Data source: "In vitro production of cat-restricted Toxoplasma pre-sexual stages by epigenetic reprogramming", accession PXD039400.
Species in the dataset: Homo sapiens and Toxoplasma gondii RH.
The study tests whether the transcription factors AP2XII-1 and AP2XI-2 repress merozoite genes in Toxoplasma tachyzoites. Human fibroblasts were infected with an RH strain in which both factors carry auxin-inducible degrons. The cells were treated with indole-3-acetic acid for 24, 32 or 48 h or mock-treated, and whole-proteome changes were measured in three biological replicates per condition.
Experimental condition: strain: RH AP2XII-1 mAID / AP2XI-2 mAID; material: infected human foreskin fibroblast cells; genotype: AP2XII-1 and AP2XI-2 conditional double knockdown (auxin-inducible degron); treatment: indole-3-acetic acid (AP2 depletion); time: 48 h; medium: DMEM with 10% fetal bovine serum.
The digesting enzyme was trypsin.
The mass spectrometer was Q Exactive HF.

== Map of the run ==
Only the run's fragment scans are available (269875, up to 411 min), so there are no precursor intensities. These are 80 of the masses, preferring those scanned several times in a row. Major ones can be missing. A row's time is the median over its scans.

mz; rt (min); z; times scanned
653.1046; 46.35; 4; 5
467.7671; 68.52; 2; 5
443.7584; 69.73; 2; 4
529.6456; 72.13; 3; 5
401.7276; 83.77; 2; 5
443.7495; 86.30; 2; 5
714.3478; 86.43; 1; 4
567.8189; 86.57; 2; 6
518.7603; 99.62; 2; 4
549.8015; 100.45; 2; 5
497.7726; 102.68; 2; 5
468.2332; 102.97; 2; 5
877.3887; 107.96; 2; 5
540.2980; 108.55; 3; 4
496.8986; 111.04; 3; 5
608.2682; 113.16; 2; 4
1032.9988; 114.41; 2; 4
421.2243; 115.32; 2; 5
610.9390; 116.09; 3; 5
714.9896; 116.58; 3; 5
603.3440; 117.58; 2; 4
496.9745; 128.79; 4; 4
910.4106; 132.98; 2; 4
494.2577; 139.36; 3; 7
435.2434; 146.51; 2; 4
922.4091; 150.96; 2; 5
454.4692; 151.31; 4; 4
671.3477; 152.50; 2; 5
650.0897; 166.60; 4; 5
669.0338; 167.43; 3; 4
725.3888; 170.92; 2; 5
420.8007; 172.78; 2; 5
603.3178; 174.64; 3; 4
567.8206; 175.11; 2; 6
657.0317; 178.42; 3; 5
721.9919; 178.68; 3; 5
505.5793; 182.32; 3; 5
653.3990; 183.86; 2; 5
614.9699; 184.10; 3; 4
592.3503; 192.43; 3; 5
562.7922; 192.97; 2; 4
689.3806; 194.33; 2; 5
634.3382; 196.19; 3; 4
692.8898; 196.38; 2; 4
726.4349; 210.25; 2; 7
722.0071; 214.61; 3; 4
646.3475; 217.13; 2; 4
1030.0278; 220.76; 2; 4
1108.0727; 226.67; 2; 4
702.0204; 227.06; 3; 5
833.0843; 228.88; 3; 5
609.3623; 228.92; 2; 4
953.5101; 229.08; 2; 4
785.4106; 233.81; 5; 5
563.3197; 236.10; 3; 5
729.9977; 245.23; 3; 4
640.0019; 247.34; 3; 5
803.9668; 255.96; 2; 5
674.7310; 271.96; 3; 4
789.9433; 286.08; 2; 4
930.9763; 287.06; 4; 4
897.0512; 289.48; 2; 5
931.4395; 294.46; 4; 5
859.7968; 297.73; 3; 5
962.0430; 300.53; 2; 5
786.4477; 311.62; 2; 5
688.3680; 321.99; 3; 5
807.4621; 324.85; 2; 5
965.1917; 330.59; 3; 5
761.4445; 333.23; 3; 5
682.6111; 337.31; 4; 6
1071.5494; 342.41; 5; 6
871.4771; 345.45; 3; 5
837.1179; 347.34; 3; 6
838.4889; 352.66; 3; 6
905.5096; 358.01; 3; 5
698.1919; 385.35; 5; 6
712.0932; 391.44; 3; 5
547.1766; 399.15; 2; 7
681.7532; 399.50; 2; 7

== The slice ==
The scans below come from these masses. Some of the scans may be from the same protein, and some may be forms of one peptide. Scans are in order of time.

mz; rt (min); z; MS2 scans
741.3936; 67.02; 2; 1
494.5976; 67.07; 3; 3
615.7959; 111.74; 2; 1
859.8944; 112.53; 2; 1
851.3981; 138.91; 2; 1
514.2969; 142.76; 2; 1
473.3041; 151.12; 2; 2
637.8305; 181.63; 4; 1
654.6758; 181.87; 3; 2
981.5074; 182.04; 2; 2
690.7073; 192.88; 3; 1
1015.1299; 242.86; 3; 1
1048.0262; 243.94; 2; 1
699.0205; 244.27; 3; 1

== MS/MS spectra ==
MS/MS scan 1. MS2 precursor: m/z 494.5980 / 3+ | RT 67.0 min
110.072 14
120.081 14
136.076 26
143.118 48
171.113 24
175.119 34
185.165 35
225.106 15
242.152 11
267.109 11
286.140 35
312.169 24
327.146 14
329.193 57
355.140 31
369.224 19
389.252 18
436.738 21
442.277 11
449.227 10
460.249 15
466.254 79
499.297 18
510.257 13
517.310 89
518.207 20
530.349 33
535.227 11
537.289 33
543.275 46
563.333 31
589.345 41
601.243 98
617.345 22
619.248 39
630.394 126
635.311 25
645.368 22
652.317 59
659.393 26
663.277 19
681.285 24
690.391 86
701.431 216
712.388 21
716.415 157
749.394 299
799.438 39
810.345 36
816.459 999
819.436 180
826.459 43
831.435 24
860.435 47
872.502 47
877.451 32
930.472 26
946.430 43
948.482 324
Candidate peptides:
- LVPSHEETFLPGR	confident, 99%
Ions assigned:
H immonium: 110.072
F immonium: 120.081
y1: 175.119
a2: 185.165
y3-NH3: 312.169
y3: 329.193
y4: 442.277
y9^2: 543.275
y5: 589.345
y11^2: 635.311
internal-PSHEET: 681.285
y6: 690.391
y7: 819.436
y8-H2O: 930.472
y8: 948.482
Looks chimeric with: AVDALQLTR, charge 2, m/z 493.79; its peaks: b2 171.113, b3 286.140, y3 389.252, y4 517.310, y5 630.394, y6 701.431, y7 816.459

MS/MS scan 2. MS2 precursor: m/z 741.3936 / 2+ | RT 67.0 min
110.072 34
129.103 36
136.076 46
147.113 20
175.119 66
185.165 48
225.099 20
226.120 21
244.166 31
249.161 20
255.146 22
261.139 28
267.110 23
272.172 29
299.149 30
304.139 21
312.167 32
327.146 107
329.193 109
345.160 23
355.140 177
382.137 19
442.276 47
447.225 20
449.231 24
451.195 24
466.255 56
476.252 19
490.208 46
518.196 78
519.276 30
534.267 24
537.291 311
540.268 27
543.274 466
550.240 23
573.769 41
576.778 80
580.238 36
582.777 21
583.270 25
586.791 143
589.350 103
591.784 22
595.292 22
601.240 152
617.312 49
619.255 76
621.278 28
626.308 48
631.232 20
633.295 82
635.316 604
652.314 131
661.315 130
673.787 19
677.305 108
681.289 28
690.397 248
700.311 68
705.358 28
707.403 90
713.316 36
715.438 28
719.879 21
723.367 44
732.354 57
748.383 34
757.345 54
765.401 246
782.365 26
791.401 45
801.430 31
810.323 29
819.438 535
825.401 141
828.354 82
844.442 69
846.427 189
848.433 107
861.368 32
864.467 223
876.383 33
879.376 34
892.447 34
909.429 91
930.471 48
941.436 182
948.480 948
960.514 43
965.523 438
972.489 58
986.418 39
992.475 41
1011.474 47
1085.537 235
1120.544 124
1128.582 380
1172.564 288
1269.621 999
The same neutral mass as scan 1, at another charge and at about the same time. Recurring here: scan 1's y3, y4, y5, y6, y7, y8, y9^2 and y11^2.
Candidate peptides:
- LVPSHEETFLPGR	probable, 95%
Ions assigned:
H immonium: 110.072
y1: 175.119
a2: 185.165
internal-SH: 225.099
internal-HE: 267.110
y3-NH3: 312.167
y3: 329.193
y4: 442.276
b8^2: 447.225
internal-PSHE: 451.195
y9-H2O^2: 534.267
y9^2: 543.274
internal-PSHEE: 580.238
y10^2: 586.791
y5: 589.350
y11-H2O^2: 626.308
y11^2: 635.316
internal-PSHEET: 681.289
y6: 690.397
y7-H2O: 801.430
y7: 819.438
y8-H2O: 930.471
y8: 948.480
y9: 1085.537
y10: 1172.564
y11: 1269.621

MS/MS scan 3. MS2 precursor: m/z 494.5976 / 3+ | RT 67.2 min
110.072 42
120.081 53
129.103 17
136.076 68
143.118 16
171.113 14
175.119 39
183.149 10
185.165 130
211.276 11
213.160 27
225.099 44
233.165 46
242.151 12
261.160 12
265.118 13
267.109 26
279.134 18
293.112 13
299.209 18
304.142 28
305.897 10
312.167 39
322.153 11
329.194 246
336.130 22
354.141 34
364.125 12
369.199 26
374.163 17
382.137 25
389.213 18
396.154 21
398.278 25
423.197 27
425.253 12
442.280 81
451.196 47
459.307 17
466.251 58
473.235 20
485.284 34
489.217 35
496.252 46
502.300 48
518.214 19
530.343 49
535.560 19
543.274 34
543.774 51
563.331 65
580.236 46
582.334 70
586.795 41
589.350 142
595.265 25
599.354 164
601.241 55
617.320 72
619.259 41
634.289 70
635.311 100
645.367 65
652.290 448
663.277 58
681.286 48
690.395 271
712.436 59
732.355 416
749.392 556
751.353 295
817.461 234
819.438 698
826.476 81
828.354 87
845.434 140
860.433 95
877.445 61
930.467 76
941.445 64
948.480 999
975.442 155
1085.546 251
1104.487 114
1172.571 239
The same precursor as scan 1 and at about the same time. Recurring here: that scan's y3, y4, y5, y6, y7, y8, y9^2 and y11^2.
Candidate peptides:
- LVPSHEETFLPGR	confident, 99%
Ions assigned:
H immonium: 110.072
F immonium: 120.081
y1: 175.119
a2: 185.165
b2: 213.160
internal-SH: 225.099
internal-FL-CO: 233.165
internal-FL: 261.160
internal-HE: 267.109
internal-PSH-H2O: 304.142
y3-NH3: 312.167
internal-PSH: 322.153
y3: 329.194
internal-SHE-H2O: 336.130
internal-SHE: 354.141
internal-HEE: 396.154
y4-NH3: 425.253
y4: 442.280
internal-PSHE: 451.196
y9^2: 543.274
internal-PSHEE: 580.236
y10^2: 586.795
y5: 589.350
y11^2: 635.311
internal-PSHEET: 681.286
y6: 690.395
y7: 819.438
y8-H2O: 930.467
y8: 948.480
y9: 1085.546
y10: 1172.571

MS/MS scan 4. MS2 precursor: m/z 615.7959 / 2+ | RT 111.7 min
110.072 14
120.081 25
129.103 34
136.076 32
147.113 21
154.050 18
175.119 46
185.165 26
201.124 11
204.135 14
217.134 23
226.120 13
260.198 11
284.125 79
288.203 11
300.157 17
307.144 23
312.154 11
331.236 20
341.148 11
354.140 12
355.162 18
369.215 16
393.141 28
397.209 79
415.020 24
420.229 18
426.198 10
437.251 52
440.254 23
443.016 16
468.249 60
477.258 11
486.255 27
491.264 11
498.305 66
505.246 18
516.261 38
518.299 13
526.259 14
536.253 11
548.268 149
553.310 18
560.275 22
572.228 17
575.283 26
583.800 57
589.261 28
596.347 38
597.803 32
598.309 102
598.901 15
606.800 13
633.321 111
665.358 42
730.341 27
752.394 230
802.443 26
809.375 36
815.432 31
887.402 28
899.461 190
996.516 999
Candidate peptides:
- SM[Oxidation]PFSLDYVR	confident, 99%
Ions assigned:
F immonium: 120.081
Y immonium: 136.076
y1: 175.119
internal-SL: 201.124
y3-NH3: 420.229
y3: 437.251
internal-PFSLD: 560.275
precursor-CH4SO^2: 583.800
y5: 665.358
b7-CH4SO: 730.341
y6: 752.394
y7: 899.461
y8: 996.516

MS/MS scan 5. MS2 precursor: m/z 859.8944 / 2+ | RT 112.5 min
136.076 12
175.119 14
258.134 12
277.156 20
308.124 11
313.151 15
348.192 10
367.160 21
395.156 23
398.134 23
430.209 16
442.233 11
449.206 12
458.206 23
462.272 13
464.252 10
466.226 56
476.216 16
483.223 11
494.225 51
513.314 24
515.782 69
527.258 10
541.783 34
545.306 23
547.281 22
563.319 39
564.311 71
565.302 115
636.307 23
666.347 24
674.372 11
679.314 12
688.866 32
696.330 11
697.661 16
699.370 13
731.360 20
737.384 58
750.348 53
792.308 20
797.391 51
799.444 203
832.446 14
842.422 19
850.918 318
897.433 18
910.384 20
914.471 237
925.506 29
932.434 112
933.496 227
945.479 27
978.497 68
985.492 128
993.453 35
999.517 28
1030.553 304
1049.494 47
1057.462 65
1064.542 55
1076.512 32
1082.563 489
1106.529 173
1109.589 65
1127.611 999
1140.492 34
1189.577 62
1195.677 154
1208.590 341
Candidate peptides:
- SYM[Oxidation]LTGDALNC[Carbamidomethyl]LSEK with an M+1 precursor	possible, 50%
Ions assigned:
Y immonium: 136.076
b3: 398.134
y5: 636.307
y6: 750.348
y9: 1049.494
y10: 1106.529

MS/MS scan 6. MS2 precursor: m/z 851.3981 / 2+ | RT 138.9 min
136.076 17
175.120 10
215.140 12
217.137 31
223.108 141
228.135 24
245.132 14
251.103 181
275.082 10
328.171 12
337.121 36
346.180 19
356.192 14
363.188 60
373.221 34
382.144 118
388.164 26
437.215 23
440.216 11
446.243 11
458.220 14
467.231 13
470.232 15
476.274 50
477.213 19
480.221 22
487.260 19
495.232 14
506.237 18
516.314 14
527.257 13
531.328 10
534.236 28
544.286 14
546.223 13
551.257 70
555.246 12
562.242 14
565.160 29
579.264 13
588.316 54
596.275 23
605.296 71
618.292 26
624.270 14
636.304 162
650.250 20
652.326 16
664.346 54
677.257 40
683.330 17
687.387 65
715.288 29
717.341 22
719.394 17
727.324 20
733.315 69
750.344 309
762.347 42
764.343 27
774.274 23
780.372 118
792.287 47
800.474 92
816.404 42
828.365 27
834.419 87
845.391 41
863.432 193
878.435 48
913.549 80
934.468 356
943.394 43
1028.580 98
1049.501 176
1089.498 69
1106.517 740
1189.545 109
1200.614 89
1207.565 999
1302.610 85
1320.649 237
Candidate peptides:
- SYMLTGDALNC[Carbamidomethyl]LSEK	confident, 99%
Ions assigned:
Y immonium: 136.076
internal-LT: 215.140
internal-ML-CO: 217.137
a2: 223.108
internal-LN: 228.135
internal-ML: 245.132
b2: 251.103
internal-NC[Carbamidomethyl]: 275.082
internal-MLT-H2O: 328.171
internal-MLT: 346.180
y3: 363.188
b3: 382.144
internal-LNC[Carbamidomethyl]: 388.164
a4: 467.231
y4: 476.274
b4-H2O: 477.213
b4: 495.232
b5: 596.275
y5-H2O: 618.292
y5: 636.304
y13-H2O^2: 717.341
y6-NH3: 733.315
y6: 750.344
y7: 863.432
y8: 934.468
y9: 1049.501
y10-NH3: 1089.498
y10: 1106.517
y11-H2O: 1189.545
y11: 1207.565
y12: 1320.649

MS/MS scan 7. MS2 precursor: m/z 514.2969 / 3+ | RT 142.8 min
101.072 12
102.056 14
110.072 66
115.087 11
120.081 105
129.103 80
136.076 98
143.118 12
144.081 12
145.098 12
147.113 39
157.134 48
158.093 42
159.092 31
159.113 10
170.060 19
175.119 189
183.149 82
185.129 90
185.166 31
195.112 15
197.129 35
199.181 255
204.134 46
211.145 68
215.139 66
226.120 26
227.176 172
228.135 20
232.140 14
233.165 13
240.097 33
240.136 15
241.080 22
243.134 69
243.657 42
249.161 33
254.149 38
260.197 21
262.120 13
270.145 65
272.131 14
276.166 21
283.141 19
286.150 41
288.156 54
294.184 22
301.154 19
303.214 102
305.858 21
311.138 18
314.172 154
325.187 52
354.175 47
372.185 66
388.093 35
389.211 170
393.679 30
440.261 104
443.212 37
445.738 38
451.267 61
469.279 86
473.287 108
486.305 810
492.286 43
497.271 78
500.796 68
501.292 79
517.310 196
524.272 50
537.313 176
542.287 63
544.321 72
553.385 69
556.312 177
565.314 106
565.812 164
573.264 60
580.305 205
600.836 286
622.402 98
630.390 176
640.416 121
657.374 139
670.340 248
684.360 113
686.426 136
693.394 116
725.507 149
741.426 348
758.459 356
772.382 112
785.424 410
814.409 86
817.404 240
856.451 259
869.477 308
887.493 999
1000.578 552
Candidate peptides:
- ATQAGILEASIPITR	probable, 95%
Ions assigned:
Q immonium: 101.072
E immonium: 102.056
a2: 145.098
y1-NH3: 158.093
y1: 175.119
y4^2: 243.657
y2: 276.166
b3-H2O: 283.141
b3: 301.154
b4-H2O: 354.175
b4: 372.185
y4-NH3: 469.279
y4: 486.305
b6: 542.287
y6: 686.426
y8-NH3: 869.477
Looks chimeric with: ILLAELEQLKGQGK, charge 3, m/z 513.98; its peaks: y1 147.113, y2 204.134, b2 227.176, y5 517.310, y7 758.459, y8 887.493, y9 1000.578

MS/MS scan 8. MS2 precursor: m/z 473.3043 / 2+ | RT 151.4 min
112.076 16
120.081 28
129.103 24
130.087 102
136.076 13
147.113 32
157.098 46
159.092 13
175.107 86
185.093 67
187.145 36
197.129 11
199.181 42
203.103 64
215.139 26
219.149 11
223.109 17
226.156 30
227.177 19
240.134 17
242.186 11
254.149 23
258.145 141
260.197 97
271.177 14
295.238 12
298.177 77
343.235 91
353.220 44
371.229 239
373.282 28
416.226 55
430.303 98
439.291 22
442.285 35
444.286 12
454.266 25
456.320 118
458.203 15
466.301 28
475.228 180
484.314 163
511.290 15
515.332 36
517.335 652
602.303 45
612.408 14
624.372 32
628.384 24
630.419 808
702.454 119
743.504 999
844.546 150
Candidate peptides:
- TTLISGLLK	confident, 99%
Ions assigned:
y1-H2O: 129.103
y1-NH3: 130.087
y1: 147.113
a2: 175.107
b2-H2O: 185.093
internal-TL-CO: 187.145
internal-TL-H2O: 197.129
internal-LI-CO: 199.181
b2: 203.103
internal-TL: 215.139
internal-LI: 227.177
internal-ISG-H2O: 240.134
y2-H2O: 242.186
internal-ISG: 258.145
y2: 260.197
b3-H2O: 298.177
internal-LISG: 371.229
y3: 373.282
y4: 430.303
y5: 517.335
y6-H2O: 612.408
y6: 630.419
y7: 743.504
y8: 844.546

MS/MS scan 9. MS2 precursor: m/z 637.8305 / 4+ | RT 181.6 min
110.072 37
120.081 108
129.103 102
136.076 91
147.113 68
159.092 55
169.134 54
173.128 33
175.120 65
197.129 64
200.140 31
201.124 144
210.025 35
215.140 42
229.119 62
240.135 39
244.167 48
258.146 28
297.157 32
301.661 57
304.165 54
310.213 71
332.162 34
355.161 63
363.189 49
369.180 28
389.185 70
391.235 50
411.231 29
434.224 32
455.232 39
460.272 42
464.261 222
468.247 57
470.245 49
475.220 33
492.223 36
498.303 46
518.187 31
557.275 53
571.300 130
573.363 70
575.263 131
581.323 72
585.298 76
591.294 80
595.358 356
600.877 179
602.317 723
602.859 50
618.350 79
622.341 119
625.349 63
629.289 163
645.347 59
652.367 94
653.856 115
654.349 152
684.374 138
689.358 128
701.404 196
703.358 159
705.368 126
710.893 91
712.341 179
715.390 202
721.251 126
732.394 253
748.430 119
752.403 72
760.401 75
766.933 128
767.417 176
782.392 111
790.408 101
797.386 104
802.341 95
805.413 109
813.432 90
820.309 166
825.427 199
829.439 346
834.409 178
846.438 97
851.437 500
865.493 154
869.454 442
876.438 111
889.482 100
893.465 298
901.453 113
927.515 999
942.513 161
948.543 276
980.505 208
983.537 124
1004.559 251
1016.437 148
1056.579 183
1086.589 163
Candidate peptides:
- SSGDMENVPVLLGVM[Oxidation]GTLHPHTLK	probable, 90%
Ions assigned:
H immonium: 110.072
y1-H2O: 129.103
y1: 147.113
y4: 498.303
y5: 595.358
y11^2: 625.349
y12-NH3^2: 645.347
y12^2: 653.856
y6-NH3: 715.390
b7: 721.251
y14^2: 766.933
b8: 820.309
b10: 1016.437

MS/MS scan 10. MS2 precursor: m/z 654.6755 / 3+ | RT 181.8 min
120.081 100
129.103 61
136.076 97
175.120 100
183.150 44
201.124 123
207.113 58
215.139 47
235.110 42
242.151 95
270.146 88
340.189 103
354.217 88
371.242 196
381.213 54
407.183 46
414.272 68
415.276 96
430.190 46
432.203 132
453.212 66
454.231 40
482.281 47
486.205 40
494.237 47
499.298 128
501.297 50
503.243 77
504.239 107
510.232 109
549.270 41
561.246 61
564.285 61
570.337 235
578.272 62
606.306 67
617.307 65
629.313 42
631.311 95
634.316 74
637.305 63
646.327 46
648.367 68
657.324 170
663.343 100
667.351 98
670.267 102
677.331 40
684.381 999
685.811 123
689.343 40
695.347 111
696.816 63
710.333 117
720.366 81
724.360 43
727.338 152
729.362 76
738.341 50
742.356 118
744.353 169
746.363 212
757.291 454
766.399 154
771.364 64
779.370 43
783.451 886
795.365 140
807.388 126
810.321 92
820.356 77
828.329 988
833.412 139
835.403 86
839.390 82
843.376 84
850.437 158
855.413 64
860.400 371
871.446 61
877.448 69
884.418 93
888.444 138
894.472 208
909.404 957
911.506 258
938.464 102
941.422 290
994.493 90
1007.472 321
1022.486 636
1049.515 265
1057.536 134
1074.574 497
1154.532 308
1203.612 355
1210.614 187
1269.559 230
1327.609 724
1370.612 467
Candidate peptides:
- SSLFNPLEYQVNAQPVR	confident, 99%
Ions assigned:
F immonium: 120.081
Y immonium: 136.076
y1: 175.120
b3-H2O: 270.146
internal-PLE: 340.189
y3-NH3: 354.217
y3: 371.242
internal-NPLE: 454.231
y4-NH3: 482.281
y4: 499.298
b5: 549.270
y5: 570.337
internal-PLEYQ: 631.311
b6: 646.327
y6-NH3: 667.351
y6: 684.381
y7: 783.451
b8: 888.444
y15^2: 894.472
y8: 911.506
y9-NH3: 1057.536
y9: 1074.574
y10: 1203.612

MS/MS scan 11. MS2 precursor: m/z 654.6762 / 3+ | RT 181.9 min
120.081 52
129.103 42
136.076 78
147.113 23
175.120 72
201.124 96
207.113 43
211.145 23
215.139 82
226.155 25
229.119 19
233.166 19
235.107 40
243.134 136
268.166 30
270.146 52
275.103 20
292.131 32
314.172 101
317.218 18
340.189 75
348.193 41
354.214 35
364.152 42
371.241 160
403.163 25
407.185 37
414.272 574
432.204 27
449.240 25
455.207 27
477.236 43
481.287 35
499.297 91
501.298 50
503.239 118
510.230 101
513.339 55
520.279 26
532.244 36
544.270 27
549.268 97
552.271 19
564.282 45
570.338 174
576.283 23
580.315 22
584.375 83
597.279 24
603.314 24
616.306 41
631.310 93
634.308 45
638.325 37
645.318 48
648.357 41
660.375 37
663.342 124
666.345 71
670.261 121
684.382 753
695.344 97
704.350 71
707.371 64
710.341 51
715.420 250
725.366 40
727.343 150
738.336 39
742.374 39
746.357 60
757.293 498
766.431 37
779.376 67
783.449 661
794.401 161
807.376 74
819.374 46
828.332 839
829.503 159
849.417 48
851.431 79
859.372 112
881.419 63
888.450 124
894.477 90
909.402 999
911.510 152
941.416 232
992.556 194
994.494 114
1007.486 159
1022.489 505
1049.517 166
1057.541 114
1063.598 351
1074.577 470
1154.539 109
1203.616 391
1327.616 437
The same precursor as scan 10 and at about the same time. Shared peaks include scan 10's y4, y5, y6, y7, y8, y9, y10 and y15^2.
Candidate peptides:
- SSLFNPLEYQVNAQPVR	confident, 99%
Ions assigned:
F immonium: 120.081
Y immonium: 136.076
y1: 175.120
b3-H2O: 270.146
internal-PLE: 340.189
internal-SLF: 348.193
y3-NH3: 354.214
y3: 371.241
y4-H2O: 481.287
y4: 499.297
b5-NH3: 532.244
b5: 549.268
y5: 570.338
internal-PLEYQ: 631.310
y6: 684.382
b7-NH3: 742.374
y7: 783.449
b8: 888.450
y15^2: 894.477
y8: 911.510
y9-NH3: 1057.541
y9: 1074.577
y10: 1203.616

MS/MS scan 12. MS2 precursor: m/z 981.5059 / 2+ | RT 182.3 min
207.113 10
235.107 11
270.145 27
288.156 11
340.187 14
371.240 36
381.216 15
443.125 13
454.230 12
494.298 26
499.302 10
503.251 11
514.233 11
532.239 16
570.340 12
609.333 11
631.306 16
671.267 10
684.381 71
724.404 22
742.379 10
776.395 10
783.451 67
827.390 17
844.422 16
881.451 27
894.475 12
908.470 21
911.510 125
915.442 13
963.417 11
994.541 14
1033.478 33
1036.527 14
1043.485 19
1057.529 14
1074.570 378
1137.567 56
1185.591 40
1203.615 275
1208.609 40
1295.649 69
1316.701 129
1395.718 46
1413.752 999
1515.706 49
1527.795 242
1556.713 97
Same neutral mass as scan 10, at another charge and at about the same time. Recurring here: that scan's y4, y5, y6, y7, y8, y9, y10 and y15^2.
Candidate peptides:
- SSLFNPLEYQVNAQPVR	confident, 99%
Ions assigned:
b3-H2O: 270.145
b3: 288.156
internal-PLE: 340.187
y3: 371.240
internal-NPLE: 454.230
y4: 499.302
internal-PLEY: 503.251
b5-NH3: 532.239
y5: 570.340
y6: 684.381
b7-NH3: 742.379
y7: 783.451
y15^2: 894.475
y8: 911.510
y9: 1074.570
y10: 1203.615
y11: 1316.701
y12: 1413.752
y13: 1527.795
Looks chimeric with: SFITGYSATQDDAIIFSK, charge 2, m/z 982.49; its peaks: b2 235.107, y3 381.216, y4 494.298, y8 908.470, y9 1036.527, y12 1295.649

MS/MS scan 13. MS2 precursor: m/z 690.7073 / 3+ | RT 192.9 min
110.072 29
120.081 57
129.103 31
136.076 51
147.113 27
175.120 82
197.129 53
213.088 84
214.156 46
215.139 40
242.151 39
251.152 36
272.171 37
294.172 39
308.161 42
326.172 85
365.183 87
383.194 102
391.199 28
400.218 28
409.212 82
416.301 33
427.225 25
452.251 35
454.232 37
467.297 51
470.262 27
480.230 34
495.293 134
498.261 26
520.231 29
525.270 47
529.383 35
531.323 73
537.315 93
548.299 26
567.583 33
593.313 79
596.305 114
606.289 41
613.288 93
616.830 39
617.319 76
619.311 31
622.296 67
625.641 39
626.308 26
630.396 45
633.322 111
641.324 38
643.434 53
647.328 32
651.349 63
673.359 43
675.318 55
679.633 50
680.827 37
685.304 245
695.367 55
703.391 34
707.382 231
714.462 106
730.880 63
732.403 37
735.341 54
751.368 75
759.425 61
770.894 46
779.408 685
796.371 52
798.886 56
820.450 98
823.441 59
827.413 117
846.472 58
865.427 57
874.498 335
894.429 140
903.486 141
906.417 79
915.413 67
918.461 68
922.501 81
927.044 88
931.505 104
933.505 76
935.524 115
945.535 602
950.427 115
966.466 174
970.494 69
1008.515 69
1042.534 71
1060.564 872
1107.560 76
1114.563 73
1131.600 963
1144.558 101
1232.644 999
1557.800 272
Candidate peptides:
- QLTGIPDLTADAC[Carbamidomethyl]ANLLKR	confident, 99%
Ions assigned:
y1: 175.120
internal-LT-H2O: 197.129
internal-PD: 213.088
a2: 214.156
internal-LT: 215.139
b2: 242.151
b3-NH3: 326.172
b4-NH3: 383.194
b4: 400.218
y3: 416.301
b5-H2O: 495.293
internal-PDLTA: 498.261
y4: 529.383
internal-PDLTAD: 613.288
y11^2: 616.830
y5: 643.434
y12^2: 673.359
b7-H2O: 707.382
y6: 714.462
y13^2: 730.880
y14-NH3^2: 770.894
y14^2: 779.408
b8-H2O: 820.450
y7: 874.498
b9-NH3: 922.501
y8: 945.535
y9-H2O: 1042.534
y9: 1060.564
b11-H2O: 1107.560
y10-NH3: 1114.563
y10: 1131.600
y11: 1232.644
y14: 1557.800

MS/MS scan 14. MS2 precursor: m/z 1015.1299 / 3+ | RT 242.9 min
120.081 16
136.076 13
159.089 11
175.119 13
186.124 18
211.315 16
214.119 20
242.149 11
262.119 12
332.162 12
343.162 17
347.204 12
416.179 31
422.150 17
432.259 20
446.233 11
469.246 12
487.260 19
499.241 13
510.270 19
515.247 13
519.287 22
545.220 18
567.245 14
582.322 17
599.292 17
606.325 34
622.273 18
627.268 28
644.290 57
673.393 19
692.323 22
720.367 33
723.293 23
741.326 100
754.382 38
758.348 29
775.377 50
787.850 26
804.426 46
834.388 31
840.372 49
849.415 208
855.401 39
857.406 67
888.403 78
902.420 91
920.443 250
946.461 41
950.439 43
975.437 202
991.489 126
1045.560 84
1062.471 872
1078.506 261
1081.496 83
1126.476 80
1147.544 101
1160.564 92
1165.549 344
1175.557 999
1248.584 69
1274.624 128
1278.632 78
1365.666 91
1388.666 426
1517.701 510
Candidate peptides:
- NFC[Carbamidomethyl]TVC[Carbamidomethyl]GYTEALNFSLSSAAENSSSLGR with an M+1 precursor	probable, 95%
Ions assigned:
F immonium: 120.081
Y immonium: 136.076
y1: 175.119
b2: 262.119
b3: 422.150
y4: 432.259
y5: 519.287
y6: 606.325
b5: 622.273
y7: 720.367
y8: 849.415
y9-H2O: 902.420
y9: 920.443
y10: 991.489
y11: 1078.506
y12-H2O: 1147.544
y12: 1165.549
y13: 1278.632
y14: 1365.666

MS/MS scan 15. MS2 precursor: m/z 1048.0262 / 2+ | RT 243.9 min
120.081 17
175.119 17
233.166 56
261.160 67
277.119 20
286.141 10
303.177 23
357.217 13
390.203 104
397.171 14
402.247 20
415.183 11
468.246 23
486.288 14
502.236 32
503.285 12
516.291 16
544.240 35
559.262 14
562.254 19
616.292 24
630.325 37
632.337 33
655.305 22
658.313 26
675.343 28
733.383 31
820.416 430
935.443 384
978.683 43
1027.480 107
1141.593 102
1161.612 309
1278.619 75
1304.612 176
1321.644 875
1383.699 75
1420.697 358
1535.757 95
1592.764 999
Candidate peptides:
- LFEIGDVC[Carbamidomethyl]LLDSTTEVGAR	confident, 99%
Ions assigned:
F immonium: 120.081
y1: 175.119
a2: 233.166
b2: 261.160
internal-FE: 277.119
internal-IGD: 286.141
y3: 303.177
b3: 390.203
y4: 402.247
internal-EIGD: 415.183
internal-C[Carbamidomethyl]LLD: 502.236
b4: 503.285
y6: 632.337
y7: 733.383
y8: 820.416
y9: 935.443
y11: 1161.612
y12-NH3: 1304.612
y12: 1321.644
y15: 1592.764

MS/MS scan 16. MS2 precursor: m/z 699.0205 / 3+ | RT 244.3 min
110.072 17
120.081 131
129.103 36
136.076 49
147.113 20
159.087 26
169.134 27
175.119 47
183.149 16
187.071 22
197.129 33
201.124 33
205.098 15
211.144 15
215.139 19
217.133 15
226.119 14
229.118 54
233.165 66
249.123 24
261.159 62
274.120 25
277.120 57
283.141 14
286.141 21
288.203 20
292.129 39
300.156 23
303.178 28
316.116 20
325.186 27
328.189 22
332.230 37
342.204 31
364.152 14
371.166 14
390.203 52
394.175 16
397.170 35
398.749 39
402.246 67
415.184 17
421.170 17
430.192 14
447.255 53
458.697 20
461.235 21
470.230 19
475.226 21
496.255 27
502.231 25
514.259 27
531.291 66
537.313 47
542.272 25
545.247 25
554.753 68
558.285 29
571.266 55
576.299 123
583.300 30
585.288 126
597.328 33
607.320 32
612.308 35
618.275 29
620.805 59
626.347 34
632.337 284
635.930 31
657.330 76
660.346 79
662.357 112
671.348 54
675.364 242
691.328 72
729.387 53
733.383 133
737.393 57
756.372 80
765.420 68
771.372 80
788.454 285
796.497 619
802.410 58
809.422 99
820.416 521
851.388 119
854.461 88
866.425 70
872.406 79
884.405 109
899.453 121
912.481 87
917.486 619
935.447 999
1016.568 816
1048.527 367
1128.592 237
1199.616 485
The same neutral mass as scan 15, at another charge and at about the same time. The peaks in common include that scan's b3, y1, y3, y4, y6, y7, y8 and y9.
Candidate peptides:
- LFEIGDVC[Carbamidomethyl]LLDSTTEVGAR	confident, 99%
Ions assigned:
F immonium: 120.081
y1: 175.119
a2: 233.165
b2: 261.159
internal-IGD: 286.141
internal-EIG: 300.156
y3: 303.178
internal-LLD: 342.204
b3: 390.203
y4: 402.246
internal-EIGD: 415.184
internal-C[Carbamidomethyl]LLD: 502.231
y5-NH3: 514.259
y5: 531.291
y6: 632.337
b6-H2O: 657.330
y7: 733.383
y8-H2O: 802.410
y8: 820.416
y9: 935.447
y10: 1048.527

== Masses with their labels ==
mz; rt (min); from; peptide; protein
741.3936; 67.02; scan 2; LVPSHEETFLPGR; phenylalanine--tRNA ligase (A0A7J6JV48)
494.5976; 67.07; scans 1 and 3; LVPSHEETFLPGR; phenylalanine--tRNA ligase (A0A7J6JV48)
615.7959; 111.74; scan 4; SM[Oxidation]PFSLDYVR; phenylalanine--tRNA ligase (A0A7J6JV48)
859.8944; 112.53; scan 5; SYM[Oxidation]LTGDALNC[Carbamidomethyl]LSEK with an M+1 precursor (only a guess); phenylalanine--tRNA ligase (A0A7J6JV48), if the peptide is right
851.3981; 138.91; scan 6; SYMLTGDALNC[Carbamidomethyl]LSEK; phenylalanine--tRNA ligase (A0A7J6JV48)
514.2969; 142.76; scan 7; ATQAGILEASIPITR; phenylalanine--tRNA ligase (A0A7J6JV48)
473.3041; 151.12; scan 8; TTLISGLLK; phenylalanine--tRNA ligase (A0A7J6JV48)
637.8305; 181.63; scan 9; SSGDMENVPVLLGVM[Oxidation]GTLHPHTLK; phenylalanine--tRNA ligase (A0A7J6JV48)
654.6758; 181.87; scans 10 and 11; SSLFNPLEYQVNAQPVR; phenylalanine--tRNA ligase (A0A7J6JV48)
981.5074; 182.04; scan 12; SSLFNPLEYQVNAQPVR; phenylalanine--tRNA ligase (A0A7J6JV48)
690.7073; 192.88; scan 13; QLTGIPDLTADAC[Carbamidomethyl]ANLLKR; phenylalanine--tRNA ligase (A0A7J6JV48)
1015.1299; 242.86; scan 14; NFC[Carbamidomethyl]TVC[Carbamidomethyl]GYTEALNFSLSSAAENSSSLGR with an M+1 precursor; phenylalanine--tRNA ligase (A0A7J6JV48)
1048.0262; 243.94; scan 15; LFEIGDVC[Carbamidomethyl]LLDSTTEVGAR; phenylalanine--tRNA ligase (A0A7J6JV48)
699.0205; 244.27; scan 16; LFEIGDVC[Carbamidomethyl]LLDSTTEVGAR; phenylalanine--tRNA ligase (A0A7J6JV48)

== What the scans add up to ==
- Scans 1, 2, 3, 4, 6, 7, 8, 9, 10, 11, 12, 13, 14, 15 and 16: 10 peptides of phenylalanine--tRNA ligase (TGRH88_048350, A0A7J6JV48, Toxoplasma gondii). These scans cover residues 318-346, 356-370, 397-411, 414-441, 448-464, 478-486, 501-519, 600-612 and 622-645 of its 675 residues. Scan 5 may belong here too.